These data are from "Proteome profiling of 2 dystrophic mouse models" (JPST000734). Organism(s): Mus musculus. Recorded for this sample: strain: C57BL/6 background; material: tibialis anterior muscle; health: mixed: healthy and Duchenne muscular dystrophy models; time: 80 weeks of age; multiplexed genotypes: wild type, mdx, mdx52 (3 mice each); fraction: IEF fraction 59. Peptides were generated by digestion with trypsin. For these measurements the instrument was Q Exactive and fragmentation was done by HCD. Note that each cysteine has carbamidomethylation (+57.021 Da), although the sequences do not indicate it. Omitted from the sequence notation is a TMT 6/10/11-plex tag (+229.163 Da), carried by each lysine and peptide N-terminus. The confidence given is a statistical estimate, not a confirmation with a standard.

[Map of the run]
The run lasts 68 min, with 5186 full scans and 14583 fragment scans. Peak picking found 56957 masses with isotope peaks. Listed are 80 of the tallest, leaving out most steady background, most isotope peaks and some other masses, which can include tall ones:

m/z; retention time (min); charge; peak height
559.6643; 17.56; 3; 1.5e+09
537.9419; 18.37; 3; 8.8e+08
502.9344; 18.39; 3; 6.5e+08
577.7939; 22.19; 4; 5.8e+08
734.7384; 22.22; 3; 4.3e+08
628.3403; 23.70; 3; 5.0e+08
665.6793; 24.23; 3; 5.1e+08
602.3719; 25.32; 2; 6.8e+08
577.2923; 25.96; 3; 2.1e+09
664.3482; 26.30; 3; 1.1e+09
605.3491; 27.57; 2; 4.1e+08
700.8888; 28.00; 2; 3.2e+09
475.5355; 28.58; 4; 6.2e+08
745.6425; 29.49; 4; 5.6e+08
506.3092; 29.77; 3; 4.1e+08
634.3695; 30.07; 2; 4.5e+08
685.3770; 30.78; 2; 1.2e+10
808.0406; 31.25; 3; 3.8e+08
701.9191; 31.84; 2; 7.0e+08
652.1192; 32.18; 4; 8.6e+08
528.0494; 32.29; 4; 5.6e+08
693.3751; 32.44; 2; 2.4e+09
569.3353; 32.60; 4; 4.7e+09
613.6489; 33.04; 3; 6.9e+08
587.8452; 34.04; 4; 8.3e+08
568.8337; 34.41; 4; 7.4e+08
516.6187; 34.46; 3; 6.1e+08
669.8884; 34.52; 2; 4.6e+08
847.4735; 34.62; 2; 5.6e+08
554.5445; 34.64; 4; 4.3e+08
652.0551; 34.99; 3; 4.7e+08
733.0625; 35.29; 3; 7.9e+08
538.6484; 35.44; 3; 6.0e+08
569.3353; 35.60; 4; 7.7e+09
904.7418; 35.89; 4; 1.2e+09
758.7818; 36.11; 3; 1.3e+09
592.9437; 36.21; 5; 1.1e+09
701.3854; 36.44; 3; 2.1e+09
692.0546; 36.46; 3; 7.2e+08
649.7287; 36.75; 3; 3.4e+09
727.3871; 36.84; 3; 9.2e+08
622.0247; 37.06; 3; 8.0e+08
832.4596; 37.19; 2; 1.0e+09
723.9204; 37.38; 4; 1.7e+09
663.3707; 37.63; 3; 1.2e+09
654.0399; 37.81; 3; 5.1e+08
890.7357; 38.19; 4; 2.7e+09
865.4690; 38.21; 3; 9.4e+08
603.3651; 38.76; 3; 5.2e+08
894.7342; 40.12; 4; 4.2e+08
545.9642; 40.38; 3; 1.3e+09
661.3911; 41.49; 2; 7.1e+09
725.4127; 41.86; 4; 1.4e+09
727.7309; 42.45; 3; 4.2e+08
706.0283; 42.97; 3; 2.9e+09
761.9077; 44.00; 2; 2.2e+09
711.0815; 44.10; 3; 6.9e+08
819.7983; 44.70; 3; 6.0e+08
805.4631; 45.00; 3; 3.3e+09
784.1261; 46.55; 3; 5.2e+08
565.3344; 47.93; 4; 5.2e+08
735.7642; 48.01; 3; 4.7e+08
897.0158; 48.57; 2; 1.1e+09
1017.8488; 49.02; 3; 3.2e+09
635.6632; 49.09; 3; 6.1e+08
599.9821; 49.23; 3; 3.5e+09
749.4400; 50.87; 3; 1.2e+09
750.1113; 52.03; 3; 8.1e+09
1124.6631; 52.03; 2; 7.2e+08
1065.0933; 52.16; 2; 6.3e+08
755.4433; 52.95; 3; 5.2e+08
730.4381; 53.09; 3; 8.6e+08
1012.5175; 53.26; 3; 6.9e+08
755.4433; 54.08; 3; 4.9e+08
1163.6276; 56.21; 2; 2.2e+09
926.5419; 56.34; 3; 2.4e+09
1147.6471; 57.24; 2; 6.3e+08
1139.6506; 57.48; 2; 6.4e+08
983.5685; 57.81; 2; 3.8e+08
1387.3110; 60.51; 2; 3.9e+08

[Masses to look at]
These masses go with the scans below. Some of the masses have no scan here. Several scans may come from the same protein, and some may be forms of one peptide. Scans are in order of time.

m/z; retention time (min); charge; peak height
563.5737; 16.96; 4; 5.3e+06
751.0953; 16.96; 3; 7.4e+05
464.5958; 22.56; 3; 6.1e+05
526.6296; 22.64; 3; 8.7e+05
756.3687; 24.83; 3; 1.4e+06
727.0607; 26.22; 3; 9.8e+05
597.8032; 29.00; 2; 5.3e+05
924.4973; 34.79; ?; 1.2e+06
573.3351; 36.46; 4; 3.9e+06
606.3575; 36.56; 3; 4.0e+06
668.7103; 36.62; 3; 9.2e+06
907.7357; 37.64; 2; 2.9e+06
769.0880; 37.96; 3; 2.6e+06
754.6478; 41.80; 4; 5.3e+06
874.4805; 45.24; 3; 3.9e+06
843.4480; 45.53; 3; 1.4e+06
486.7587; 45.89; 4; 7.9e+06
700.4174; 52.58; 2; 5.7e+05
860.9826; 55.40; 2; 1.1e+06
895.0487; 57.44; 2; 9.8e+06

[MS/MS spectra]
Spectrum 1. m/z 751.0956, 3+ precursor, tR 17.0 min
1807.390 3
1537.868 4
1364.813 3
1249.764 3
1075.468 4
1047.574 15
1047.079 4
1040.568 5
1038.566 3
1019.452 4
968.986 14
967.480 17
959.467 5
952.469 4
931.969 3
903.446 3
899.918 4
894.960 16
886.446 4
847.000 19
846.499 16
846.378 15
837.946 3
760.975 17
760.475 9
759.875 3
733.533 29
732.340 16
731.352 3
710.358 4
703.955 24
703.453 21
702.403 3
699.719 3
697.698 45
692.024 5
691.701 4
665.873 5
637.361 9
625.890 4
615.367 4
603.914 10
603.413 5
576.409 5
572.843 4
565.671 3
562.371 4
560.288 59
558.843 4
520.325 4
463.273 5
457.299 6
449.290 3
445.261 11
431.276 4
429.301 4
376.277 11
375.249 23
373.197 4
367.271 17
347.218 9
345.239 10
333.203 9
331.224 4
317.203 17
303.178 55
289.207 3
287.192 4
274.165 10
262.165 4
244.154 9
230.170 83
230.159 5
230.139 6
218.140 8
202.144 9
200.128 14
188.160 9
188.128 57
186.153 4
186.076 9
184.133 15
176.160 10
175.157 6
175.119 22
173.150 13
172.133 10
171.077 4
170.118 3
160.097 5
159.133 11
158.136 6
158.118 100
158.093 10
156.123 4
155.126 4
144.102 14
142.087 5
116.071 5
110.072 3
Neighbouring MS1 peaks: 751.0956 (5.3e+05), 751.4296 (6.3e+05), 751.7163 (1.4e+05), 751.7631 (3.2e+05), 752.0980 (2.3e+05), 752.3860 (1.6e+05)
Peptide: SQDGN(deam)NAEKDKK
How sure: very likely
Could also be: SQDGNN(deam)AEKDKK (long shot)
The site of the modification is ambiguous.
Peak annotations, taking the likeliest candidate: 230.170 whole tag; 289.207 a1; 317.203 b1; 367.271 y2 2+; 376.277 y1; 445.261 b2; 560.288 b3; 603.413 y4 2+; 703.453 y6 2+; 703.955 y6 2+ iso1; 732.340 b5; 733.533 y2; 759.875 b10 2+; 760.475 y7 2+; 846.378 b6; 846.499 y9 2+; 847.000 y9 2+ iso1

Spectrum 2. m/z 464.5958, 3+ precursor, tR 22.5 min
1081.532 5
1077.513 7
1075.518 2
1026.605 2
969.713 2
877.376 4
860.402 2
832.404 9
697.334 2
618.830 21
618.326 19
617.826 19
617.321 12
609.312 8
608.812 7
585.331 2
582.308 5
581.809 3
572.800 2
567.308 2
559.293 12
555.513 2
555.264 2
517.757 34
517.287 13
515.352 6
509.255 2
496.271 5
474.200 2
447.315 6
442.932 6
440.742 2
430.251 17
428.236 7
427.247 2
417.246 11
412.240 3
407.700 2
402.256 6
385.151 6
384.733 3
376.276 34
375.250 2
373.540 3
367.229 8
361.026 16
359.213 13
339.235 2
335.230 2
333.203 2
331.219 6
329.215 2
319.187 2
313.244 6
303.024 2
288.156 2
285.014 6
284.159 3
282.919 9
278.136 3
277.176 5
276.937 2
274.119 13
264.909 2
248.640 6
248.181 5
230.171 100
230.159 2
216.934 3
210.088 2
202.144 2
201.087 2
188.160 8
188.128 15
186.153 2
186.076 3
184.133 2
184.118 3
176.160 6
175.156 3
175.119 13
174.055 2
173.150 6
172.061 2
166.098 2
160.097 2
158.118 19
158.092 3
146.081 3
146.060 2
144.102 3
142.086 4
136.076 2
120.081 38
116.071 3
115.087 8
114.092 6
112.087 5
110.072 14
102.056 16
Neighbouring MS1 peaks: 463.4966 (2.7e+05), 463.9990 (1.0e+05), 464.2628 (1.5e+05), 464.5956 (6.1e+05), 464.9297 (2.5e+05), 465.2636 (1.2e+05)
Peptide: no reliable match

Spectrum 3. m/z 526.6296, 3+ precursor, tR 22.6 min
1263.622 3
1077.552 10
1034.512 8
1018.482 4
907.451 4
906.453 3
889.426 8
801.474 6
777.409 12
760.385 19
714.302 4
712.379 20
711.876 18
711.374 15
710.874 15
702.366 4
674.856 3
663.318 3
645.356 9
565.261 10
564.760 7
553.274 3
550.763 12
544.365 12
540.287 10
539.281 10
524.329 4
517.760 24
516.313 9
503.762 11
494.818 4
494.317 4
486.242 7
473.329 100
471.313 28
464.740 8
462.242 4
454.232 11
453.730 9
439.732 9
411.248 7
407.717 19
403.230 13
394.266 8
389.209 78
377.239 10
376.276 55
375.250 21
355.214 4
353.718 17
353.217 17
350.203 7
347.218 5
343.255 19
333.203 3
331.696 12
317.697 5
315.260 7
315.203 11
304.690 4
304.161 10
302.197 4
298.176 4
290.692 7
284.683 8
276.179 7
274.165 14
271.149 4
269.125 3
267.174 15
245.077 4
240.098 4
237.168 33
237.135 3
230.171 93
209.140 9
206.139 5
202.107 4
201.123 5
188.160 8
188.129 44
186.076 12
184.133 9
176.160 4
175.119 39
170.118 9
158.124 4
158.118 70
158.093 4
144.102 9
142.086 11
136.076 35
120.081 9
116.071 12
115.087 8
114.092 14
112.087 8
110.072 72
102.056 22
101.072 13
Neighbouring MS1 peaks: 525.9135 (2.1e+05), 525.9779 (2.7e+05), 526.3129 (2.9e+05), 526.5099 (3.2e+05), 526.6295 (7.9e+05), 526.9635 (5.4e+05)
Peptide: FREDEQAPK
How sure: near certain
Peak annotations: 101.072 imm. Q; 102.056 imm. E; 112.087 imm. R-NH3; 120.081 imm. F; 230.171 whole tag; 237.168 y2 2+; 267.174 b2 2+; 331.696 b3 2+; 376.276 y1; 377.239 b1; 389.209 b4 2+; 453.730 b5 2+; 473.329 y2; 516.313 b2-NH3; 517.760 b6 2+; 544.365 y3; 553.274 b7 2+; 645.356 b3-NH3; 760.385 b4-NH3; 777.409 b4; 801.474 y5; 889.426 b5-NH3; 906.453 b5; 1034.512 b6

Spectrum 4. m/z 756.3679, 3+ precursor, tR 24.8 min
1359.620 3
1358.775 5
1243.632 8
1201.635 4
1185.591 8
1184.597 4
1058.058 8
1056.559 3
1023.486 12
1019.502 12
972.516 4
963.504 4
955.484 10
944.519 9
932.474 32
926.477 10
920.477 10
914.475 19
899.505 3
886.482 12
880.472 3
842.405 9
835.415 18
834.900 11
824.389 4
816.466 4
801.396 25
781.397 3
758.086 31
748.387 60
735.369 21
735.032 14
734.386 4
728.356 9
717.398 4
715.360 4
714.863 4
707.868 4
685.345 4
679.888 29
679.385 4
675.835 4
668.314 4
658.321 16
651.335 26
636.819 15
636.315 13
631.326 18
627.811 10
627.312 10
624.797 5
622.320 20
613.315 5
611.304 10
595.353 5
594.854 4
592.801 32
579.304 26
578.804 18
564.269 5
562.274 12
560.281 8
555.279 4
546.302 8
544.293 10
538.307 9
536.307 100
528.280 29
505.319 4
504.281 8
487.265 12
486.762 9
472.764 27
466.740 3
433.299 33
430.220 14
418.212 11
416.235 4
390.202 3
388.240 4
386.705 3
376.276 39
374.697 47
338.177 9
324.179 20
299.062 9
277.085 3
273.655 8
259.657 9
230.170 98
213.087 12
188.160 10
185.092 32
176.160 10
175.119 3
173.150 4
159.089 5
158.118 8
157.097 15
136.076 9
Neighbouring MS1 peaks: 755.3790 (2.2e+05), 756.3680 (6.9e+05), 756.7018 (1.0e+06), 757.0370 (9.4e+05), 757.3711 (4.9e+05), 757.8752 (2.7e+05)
Peptide: CREPSLM(ox)ESPSPDCK
How sure: near certain
Peak annotations: 230.170 whole tag; 273.655 b2 2+; 338.177 b3 2+; 374.697 y4 2+; 376.276 y1; 386.705 b4 2+; 390.202 b1; 418.212 y5 2+; 430.220 b5 2+; 466.740 y6 2+; 486.762 b6 2+; 536.307 y2; 546.302 b2; 560.281 b7 2+; 624.797 b8 2+; 651.335 y3; 658.321 b3-NH3; 668.314 b9 2+; 735.032 prec-CH4SO 3+; 735.369 prec-CH4SO 3+ iso1; 748.387 y4; 835.415 y5; 842.405 b5-NH3; 932.474 y6; 944.519 a6; 955.484 b6-NH3; 972.516 b6; 1019.502 y7; 1184.597 b8-CH4SO

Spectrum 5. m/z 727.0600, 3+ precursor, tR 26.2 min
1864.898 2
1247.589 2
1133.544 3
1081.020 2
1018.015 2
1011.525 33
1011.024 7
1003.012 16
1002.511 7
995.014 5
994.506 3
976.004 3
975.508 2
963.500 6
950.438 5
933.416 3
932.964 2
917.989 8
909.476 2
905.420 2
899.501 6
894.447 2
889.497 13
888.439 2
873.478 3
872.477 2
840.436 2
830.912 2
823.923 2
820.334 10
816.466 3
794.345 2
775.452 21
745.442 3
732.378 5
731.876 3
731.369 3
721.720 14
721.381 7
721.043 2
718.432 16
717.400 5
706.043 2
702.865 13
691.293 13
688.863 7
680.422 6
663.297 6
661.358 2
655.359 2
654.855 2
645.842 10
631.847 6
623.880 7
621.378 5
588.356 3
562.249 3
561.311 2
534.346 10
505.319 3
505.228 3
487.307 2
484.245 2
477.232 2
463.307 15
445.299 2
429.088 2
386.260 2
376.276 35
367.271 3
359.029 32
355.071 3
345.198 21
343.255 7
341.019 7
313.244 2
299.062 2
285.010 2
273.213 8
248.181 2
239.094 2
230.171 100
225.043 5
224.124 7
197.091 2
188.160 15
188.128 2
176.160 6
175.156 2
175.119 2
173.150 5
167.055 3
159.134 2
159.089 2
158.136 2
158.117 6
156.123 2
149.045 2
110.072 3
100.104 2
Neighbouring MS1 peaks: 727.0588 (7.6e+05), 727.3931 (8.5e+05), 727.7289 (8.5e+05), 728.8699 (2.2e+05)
Peptide: DCGEELKNGPSASK
How sure: near certain
Peak annotations: 230.171 whole tag; 345.198 b1; 376.276 y1; 445.299 y2-H2O; 463.307 y2; 477.232 a2; 505.228 b2; 534.346 y3; 562.249 b3; 621.378 y4; 623.880 y8 2+; 645.842 b7 2+; 663.297 a4; 680.422 y9 2+; 691.293 b4; 702.865 b8 2+; 718.432 y5; 721.381 prec-NH3 3+; 721.720 prec-NH3 3+ iso1; 731.369 b9 2+; 731.876 b9 2+ iso1; 775.452 y6; 820.334 b5; 889.497 y7; 905.420 a6; 909.476 y13-NH3 2+; 917.989 y13 2+; 933.416 b6

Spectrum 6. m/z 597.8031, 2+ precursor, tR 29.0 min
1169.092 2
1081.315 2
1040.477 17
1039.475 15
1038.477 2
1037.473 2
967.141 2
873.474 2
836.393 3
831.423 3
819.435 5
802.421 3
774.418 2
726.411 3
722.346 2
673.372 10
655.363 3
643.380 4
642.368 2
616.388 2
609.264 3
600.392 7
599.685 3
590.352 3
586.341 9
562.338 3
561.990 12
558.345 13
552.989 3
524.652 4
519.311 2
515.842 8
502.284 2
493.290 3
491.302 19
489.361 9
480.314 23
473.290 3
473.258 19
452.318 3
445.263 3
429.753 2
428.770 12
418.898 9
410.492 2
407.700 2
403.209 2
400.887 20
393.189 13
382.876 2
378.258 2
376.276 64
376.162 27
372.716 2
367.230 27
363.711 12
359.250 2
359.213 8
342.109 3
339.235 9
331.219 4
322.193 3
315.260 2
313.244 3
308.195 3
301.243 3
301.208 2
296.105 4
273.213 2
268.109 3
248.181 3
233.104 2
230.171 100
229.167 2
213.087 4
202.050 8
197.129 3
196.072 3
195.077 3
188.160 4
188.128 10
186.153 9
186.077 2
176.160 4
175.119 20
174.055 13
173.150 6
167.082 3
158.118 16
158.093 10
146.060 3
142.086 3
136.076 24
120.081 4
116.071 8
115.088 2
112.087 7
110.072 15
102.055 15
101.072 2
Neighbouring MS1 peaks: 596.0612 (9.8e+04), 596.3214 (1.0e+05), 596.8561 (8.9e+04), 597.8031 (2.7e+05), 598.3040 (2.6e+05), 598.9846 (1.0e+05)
Peptide: ENISEW(diox)R
How sure: very likely
Peak annotations: 102.055 imm. E; 112.087 imm. R-NH3; 158.093 y1-NH3; 175.119 y1; 230.171 whole tag; 331.219 a1; 359.213 b1; 376.162 y2-NH3; 393.189 y2; 445.263 a2; 473.258 b2; 558.345 a3; 586.341 b3; 609.264 y4; 655.363 b4-H2O; 673.372 b4; 722.346 y5; 774.418 a5; 802.421 b5; 836.393 y6

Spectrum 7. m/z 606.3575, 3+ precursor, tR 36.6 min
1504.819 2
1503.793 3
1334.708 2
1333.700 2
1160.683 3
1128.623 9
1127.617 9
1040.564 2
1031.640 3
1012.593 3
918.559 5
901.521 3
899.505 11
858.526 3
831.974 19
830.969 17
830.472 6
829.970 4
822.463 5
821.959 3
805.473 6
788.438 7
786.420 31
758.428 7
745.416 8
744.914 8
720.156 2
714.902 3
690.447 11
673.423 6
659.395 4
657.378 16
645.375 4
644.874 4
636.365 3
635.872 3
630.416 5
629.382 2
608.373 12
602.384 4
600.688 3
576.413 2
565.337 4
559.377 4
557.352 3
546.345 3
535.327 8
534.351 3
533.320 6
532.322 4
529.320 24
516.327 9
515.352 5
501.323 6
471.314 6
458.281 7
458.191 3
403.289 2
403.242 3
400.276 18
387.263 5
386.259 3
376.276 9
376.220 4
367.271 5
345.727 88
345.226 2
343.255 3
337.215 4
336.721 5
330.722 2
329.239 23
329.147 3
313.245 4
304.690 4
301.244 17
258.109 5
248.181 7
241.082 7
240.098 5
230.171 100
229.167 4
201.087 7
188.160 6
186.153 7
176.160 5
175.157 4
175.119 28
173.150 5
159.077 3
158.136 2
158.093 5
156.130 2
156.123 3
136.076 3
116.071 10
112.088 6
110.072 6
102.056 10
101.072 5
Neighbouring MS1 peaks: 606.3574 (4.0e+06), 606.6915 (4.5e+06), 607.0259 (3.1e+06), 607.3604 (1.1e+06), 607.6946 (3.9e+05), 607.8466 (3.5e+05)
Peptide: no reliable match

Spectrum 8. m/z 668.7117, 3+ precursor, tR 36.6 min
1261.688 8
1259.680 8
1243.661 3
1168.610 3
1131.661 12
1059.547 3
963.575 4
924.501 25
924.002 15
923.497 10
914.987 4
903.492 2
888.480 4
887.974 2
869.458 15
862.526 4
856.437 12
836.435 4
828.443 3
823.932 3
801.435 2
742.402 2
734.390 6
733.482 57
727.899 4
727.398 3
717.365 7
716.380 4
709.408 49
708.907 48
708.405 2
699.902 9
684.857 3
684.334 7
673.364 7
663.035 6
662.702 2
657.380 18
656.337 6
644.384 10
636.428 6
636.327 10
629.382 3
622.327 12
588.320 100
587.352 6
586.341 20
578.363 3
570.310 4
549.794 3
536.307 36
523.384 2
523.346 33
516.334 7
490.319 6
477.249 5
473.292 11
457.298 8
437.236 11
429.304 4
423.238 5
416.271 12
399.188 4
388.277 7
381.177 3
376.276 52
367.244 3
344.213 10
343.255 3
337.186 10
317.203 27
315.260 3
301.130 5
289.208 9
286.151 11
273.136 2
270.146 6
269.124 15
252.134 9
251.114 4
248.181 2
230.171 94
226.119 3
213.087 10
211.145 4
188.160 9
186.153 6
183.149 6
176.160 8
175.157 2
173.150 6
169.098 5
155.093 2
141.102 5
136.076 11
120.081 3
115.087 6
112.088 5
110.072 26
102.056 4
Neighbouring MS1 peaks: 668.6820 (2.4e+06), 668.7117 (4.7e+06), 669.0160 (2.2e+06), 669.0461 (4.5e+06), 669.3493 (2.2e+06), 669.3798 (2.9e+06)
Peptide: SVGDERPATEPLFK
How sure: near certain
Peak annotations: 102.056 imm. E; 112.088 imm. R-NH3; 120.081 imm. F; 141.102 internal PA-CO; 169.098 internal PA; 183.149 internal PL-CO; 211.145 internal PL; 230.171 whole tag; 252.134 internal PAT-H2O; 270.146 internal PAT; 286.151 internal ER; 289.208 a1; 317.203 b1; 367.244 y4 2+; 376.276 y1; 388.277 a2; 399.188 internal PATE; 416.271 b2; 437.236 b6 2+; 473.292 b3; 477.249 b7-NH3 2+; 523.346 y2; 570.310 b4-H2O; 588.320 b4; 636.327 b10 2+; 636.428 y3; 644.384 y9 2+; 662.702 prec-H2O 3+; 663.035 prec-NH3 3+; 684.857 b11 2+; 699.902 y10-H2O 2+; 708.907 y10 2+; 709.408 y10 2+ iso1; 717.365 b5; 733.482 y4; 856.437 b6-NH3; 862.526 y5; 963.575 y6; 1131.661 y8

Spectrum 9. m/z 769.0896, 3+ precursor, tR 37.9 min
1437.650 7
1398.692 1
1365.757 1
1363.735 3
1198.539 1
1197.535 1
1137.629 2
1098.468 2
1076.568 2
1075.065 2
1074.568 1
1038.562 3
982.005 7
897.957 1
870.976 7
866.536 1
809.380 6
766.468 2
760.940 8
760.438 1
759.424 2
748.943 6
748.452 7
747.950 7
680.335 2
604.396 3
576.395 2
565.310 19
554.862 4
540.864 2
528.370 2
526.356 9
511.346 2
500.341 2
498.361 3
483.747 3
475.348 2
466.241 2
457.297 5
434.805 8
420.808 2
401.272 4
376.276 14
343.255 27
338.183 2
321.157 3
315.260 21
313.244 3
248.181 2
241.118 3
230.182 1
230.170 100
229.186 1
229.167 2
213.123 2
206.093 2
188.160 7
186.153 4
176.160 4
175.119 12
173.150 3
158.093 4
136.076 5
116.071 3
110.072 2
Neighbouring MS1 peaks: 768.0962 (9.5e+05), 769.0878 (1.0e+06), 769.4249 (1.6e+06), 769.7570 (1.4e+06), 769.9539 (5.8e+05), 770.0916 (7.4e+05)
Peptide: LPAKPE(me)VSSDEDVQYR
How sure: very likely
Peak annotations: 136.076 imm. Y; 158.093 y1-NH3; 175.119 y1; 230.170 whole tag; 315.260 a1; 321.157 y2-NH3; 338.183 y2; 343.255 b1; 434.805 b4 2+; 466.241 y3; 511.346 b3; 526.356 internal PAK; 554.862 b6 2+; 565.310 y4; 604.396 b7 2+; 680.335 y5; 748.943 b10 2+; 766.468 internal PAKPE(me); 809.380 y6; 870.976 b12 2+; 897.957 y13 2+; 982.005 y15 2+; 1098.468 y9; 1197.535 y10; 1198.539 y10 iso1; 1437.650 y12

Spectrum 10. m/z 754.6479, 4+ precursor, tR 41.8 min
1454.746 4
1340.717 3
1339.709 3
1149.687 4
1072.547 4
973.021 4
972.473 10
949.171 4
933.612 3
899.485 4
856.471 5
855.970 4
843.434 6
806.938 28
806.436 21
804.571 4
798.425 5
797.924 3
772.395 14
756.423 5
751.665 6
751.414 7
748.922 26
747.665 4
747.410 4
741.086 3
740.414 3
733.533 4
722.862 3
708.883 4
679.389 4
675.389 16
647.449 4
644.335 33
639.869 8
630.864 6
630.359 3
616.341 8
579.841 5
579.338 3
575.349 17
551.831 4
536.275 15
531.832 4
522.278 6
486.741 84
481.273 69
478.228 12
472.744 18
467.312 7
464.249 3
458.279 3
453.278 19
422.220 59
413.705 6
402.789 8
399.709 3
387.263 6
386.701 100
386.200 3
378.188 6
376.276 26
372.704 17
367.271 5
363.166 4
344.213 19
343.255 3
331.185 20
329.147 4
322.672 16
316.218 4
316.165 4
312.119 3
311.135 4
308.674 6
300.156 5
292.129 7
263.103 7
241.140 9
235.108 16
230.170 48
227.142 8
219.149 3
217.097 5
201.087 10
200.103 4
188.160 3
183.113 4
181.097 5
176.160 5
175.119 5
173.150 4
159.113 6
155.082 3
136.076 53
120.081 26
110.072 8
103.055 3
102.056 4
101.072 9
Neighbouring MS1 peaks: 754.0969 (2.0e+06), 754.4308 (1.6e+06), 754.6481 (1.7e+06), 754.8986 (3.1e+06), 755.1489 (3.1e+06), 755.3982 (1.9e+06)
Peptide: NHYQAEVFSVN(deam)FAESEEAKK
How sure: near certain
Peak annotations: 101.072 imm. Q; 102.056 imm. E; 110.072 imm. H; 120.081 imm. F; 136.076 imm. Y; 200.103 internal QA; 201.087 internal AE; 217.097 internal FS-H2O; 230.170 whole tag; 235.108 internal FS; 241.140 b2 2+; 263.103 internal N(deam)F; 292.129 internal YQ; 300.156 internal AEV; 311.135 internal QAE-H2O; 316.218 a1; 322.672 b3 2+; 329.147 internal QAE; 344.213 b1; 363.166 internal YQA; 367.271 y2 2+; 376.276 y1; 378.188 b4-NH3 2+; 386.701 b4 2+; 402.789 y3 2+; 413.705 b5-NH3 2+; 422.220 b5 2+; 453.278 a2; 464.249 b2-NH3; 467.312 y4 2+; 478.228 b6-NH3 2+; 481.273 b2; 486.741 b6 2+; 531.832 y5 2+; 536.275 b7 2+; 575.349 y6 2+; 616.341 a3; 630.864 y7-H2O 2+; 639.869 y7 2+; 644.335 b3; 675.389 y8 2+; 733.533 y2; 740.414 y9-NH3 2+; 748.922 y9 2+; 772.395 b4; 797.924 y10-NH3 2+; 798.425 y10-NH3 2+ iso1; 804.571 y3; 806.436 y10 2+; 806.938 y10 2+ iso1; 843.434 b5; 855.970 y11 2+; 856.471 y11 2+ iso1; 899.485 y12 2+; 933.612 y4; 972.473 b6; 973.021 y13 2+; 1149.687 y6

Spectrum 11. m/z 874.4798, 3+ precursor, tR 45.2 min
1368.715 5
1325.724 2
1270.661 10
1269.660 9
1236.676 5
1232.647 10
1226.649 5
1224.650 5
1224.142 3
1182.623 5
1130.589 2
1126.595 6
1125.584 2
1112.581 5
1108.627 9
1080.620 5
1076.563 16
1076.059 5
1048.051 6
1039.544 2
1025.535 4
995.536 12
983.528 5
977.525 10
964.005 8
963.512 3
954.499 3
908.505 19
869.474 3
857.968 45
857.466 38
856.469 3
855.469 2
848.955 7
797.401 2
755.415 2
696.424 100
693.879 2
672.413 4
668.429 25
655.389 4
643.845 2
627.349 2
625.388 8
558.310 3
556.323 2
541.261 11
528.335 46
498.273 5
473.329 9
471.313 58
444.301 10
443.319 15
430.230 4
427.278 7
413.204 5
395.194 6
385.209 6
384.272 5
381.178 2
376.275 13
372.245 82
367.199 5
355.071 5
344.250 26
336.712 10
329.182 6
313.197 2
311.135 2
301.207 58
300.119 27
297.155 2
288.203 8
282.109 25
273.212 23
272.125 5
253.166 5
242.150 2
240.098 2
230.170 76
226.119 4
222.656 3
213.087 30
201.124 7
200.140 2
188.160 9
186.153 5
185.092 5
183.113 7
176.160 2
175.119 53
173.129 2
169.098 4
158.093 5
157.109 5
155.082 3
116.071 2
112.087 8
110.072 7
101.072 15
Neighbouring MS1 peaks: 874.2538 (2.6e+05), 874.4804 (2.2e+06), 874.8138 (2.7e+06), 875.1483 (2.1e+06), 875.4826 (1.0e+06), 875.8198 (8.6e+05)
Peptide: AAVGPAPDSLQVSAQQAEVELRR
How sure: near certain
Peak annotations: 101.072 imm. Q; 112.087 imm. R-NH3; 155.082 internal GP; 157.109 y1-H2O; 158.093 y1-NH3; 169.098 internal PA; 173.129 internal SL-CO; 175.119 y1; 183.113 internal SL-H2O; 185.092 internal PD-CO; 201.124 internal SL; 213.087 internal PD; 222.656 y3 2+; 226.119 internal GPA; 230.170 whole tag; 242.150 internal LQ; 273.212 a1; 282.109 internal PDS-H2O; 300.119 internal PDS; 301.207 b1; 329.182 internal SLQ; 336.712 y5 2+; 344.250 a2; 372.245 b2; 381.178 internal PAPD; 413.204 internal PDSL; 427.278 y3-NH3; 443.319 a3; 444.301 y3; 471.313 b3; 528.335 b4; 541.261 internal PDSLQ; 556.323 y4-NH3; 625.388 b5; 643.845 y11 2+; 655.389 y5-NH3; 668.429 a6; 672.413 y5; 696.424 b6; 848.955 y15-NH3 2+; 855.469 y7-NH3; 856.469 y7-NH3 iso1; 857.466 y15 2+; 857.968 y15 2+ iso1; 908.505 b8; 954.499 y17-H2O 2+; 963.512 y17 2+; 977.525 b9-H2O; 983.528 y8-NH3; 995.536 b9; 1076.059 y20 2+; 1080.620 a10; 1108.627 b10; 1182.623 y10-NH3; 1236.676 b11; 1269.660 y11-NH3; 1270.661 y11-NH3 iso1; 1368.715 y12-NH3

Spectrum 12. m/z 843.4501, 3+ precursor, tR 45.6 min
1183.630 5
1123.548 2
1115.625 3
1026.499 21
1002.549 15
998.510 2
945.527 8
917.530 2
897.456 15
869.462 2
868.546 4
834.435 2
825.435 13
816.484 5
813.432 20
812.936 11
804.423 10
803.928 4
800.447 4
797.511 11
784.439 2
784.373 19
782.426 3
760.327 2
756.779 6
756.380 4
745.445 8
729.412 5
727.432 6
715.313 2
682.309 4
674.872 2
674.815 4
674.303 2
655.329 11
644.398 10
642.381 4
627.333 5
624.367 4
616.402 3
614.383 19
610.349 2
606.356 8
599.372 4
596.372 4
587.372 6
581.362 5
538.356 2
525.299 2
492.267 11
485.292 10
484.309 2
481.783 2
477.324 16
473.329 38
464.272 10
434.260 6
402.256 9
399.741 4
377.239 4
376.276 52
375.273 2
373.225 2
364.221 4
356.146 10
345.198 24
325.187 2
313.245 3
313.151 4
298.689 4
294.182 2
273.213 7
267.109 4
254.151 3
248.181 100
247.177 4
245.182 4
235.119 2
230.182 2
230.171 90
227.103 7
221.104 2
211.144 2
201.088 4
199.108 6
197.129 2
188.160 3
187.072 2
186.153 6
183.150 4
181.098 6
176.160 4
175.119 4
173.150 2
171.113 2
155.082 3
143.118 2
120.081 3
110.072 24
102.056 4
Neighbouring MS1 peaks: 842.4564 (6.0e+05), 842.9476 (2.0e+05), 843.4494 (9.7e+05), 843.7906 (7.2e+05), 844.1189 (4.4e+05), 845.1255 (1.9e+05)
Peptide: FGPLTAEGITEPTNAADHTK
How sure: near certain
Peak annotations: 102.056 imm. E; 110.072 imm. H; 120.081 imm. F; 230.171 whole tag; 298.689 y3-H2O 2+; 313.151 internal PTN; 376.276 y1; 377.239 b1; 434.260 b2; 477.324 y2; 596.372 y3-H2O; 614.383 y3; 616.402 a4; 644.398 b4; 727.432 b5-H2O; 729.412 y4; 745.445 b5; 800.447 y5; 816.484 b6; 917.530 a7; 945.527 b7; 1002.549 b8; 1115.625 b9; 1183.630 y9

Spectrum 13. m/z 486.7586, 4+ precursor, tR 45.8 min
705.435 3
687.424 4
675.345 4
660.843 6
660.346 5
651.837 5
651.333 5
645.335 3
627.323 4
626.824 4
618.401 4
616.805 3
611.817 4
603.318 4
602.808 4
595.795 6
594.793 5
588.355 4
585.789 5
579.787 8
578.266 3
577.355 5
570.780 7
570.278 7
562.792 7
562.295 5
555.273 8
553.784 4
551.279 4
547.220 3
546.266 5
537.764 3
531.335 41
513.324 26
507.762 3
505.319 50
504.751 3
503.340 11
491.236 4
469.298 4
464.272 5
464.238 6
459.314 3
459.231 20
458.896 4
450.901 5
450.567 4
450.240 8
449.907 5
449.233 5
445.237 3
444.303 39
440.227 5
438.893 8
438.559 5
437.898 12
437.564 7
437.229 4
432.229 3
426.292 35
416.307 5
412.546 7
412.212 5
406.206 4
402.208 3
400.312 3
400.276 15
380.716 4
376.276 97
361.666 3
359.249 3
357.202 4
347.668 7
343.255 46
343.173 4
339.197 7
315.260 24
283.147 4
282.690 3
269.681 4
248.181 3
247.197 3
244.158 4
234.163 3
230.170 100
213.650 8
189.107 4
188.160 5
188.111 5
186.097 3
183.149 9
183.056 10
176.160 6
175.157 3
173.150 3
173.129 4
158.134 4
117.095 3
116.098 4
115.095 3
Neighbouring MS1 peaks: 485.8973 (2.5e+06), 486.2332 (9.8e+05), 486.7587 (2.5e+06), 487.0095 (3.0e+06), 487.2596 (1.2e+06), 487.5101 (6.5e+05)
Peptide: ITSPLM(ox)EPSSIEK plus a calcium ion in place of two protons (+37.947 Da), site not determined
How sure: likely
Could also be: ITSP(ox)LMEPSSIEK with a calcium ion in place of two protons (+37.947 Da) (unlocalised) (long shot); ITSPLMEP(ox)SSIEK, carrying a calcium ion in place of two protons (+37.947 Da) at an undetermined site (long shot)
The site of the modification is ambiguous.
Peak annotations, taking the likeliest candidate: 230.170 whole tag; 244.158 y2-H2O 2+; 315.260 a1; 343.255 b1; 359.249 y1-NH3; 376.276 y1; 416.307 a2; 426.292 b2-H2O; 444.303 b2; 503.340 a3; 505.319 y2; 513.324 b3-H2O; 531.335 b3; 618.401 y3; 687.424 y4-H2O; 705.435 y4

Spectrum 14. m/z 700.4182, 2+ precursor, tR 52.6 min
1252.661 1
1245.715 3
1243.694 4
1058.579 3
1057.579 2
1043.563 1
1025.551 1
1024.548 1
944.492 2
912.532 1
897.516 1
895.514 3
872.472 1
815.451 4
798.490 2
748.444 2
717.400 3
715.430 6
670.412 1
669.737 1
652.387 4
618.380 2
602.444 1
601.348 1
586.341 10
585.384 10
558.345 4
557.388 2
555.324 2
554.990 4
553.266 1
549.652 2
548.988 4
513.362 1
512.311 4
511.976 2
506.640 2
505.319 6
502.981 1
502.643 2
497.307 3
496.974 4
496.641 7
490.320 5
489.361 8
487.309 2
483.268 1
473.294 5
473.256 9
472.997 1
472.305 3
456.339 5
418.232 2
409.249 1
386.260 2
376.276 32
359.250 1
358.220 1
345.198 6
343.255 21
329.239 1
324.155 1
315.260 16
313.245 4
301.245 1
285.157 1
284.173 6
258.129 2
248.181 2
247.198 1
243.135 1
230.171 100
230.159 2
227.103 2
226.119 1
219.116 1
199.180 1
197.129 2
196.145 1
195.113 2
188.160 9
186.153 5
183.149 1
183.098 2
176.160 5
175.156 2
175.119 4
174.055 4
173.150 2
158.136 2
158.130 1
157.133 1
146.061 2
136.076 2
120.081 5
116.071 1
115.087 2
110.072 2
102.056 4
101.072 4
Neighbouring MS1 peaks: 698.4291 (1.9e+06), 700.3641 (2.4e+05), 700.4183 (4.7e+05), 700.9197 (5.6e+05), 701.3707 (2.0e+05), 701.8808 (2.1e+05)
Peptide: IIEYFEK
How sure: near certain
Peak annotations: 102.056 imm. E; 120.081 imm. F; 136.076 imm. Y; 230.171 whole tag; 315.260 a1; 343.255 b1; 359.250 y1-NH3; 376.276 y1; 456.339 b2; 487.309 y2-H2O; 505.319 y2; 553.266 internal IEYF; 557.388 a3; 585.384 b3; 652.387 y3; 748.444 b4; 815.451 y4; 895.514 b5; 944.492 y5; 1024.548 b6; 1025.551 b6 iso1; 1057.579 y6

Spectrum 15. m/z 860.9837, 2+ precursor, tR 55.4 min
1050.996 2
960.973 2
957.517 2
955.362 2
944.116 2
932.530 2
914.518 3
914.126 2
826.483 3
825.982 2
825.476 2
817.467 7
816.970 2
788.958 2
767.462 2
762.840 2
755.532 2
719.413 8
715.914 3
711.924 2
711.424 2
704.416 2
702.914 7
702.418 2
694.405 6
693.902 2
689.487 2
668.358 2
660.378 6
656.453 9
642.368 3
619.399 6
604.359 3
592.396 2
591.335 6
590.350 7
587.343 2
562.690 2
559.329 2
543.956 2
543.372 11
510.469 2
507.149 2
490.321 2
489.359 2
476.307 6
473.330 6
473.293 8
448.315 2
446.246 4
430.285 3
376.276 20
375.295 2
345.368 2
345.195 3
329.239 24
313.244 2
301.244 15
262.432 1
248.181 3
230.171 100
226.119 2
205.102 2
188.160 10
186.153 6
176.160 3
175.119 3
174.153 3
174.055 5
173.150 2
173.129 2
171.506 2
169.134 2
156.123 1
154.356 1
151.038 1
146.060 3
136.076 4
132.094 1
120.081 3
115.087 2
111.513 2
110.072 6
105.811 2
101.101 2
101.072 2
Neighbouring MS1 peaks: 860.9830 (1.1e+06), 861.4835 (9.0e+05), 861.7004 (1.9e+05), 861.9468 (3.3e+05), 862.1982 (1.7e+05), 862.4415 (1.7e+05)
Peptide: not identified

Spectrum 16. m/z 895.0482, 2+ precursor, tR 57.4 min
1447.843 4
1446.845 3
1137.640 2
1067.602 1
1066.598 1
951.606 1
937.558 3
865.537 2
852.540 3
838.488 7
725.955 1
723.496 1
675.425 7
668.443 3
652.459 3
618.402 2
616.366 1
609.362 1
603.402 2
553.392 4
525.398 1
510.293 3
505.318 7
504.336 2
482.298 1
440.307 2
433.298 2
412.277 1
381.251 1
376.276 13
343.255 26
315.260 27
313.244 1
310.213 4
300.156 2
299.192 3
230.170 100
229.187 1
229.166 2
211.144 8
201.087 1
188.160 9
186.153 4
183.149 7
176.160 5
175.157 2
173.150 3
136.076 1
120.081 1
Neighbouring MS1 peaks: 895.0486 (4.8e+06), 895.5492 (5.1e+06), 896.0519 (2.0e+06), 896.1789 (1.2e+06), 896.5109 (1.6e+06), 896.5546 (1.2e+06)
Peptide: IPLVAEVYGIEK
How sure: near certain
Peak annotations: 136.076 imm. Y; 230.170 whole tag; 300.156 internal VAE; 310.213 internal PLV; 315.260 a1; 343.255 b1; 376.276 y1; 381.251 internal PLVA; 440.307 b2; 505.318 y2; 510.293 internal PLVAE; 525.398 a3; 553.392 b3; 609.362 internal PLVAEV; 618.402 y3; 652.459 b4; 675.425 y4; 723.496 b5; 838.488 y5; 852.540 b6; 937.558 y6; 951.606 b7; 1066.598 y7; 1067.602 y7 iso1; 1137.640 y8; 1446.845 y11; 1447.843 y11 iso1

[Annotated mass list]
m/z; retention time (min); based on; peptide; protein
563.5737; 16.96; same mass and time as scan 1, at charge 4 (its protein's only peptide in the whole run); SQDGN(deam)NAEKDKK (site uncertain); Stac3 (rests on one peptide)
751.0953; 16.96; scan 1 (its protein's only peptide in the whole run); SQDGN(deam)NAEKDKK (site uncertain); Stac3 (rests on one peptide)
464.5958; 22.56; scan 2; not assigned; -
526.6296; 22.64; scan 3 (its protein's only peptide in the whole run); FREDEQAPK; Casc3 (rests on one peptide)
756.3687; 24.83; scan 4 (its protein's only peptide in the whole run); CREPSLM(ox)ESPSPDCK; Samd4a (rests on one peptide)
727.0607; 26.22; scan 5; DCGEELKNGPSASK; Tnxb
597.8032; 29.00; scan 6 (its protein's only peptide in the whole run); ENISEW(diox)R; Prps1 (rests on one peptide)
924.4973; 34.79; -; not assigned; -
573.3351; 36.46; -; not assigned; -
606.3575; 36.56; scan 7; not assigned; -
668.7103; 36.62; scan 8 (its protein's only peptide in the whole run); SVGDERPATEPLFK; Sptb (rests on one peptide)
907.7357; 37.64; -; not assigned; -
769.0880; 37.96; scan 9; LPAKPE(me)VSSDEDVQYR; Hadha
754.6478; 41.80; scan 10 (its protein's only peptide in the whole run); NHYQAEVFSVN(deam)FAESEEAKK; Serpina1a (or a close relative) (rests on one peptide)
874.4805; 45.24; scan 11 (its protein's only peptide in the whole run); AAVGPAPDSLQVSAQQAEVELRR; Rilp (rests on one peptide)
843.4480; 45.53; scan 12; FGPLTAEGITEPTNAADHTK; Tnxb
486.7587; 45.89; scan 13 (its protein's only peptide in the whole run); ITSPLM(ox)EPSSIEK with a calcium ion in place of two protons (+37.947 Da); the site is not settled (site uncertain); Psma5 (rests on one peptide)
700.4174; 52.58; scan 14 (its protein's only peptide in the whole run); IIEYFEK; Abcc4 (rests on one peptide)
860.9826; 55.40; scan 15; not assigned; -
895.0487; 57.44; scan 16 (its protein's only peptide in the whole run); IPLVAEVYGIEK; Ganc (rests on one peptide)

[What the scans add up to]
- Scans 5 and 12: 2 peptides of Tenascin XB (Tnxb, A0A5F8MPH8). These scans cover residues 2073-2092 and 4141-4154 of its 4356 residues.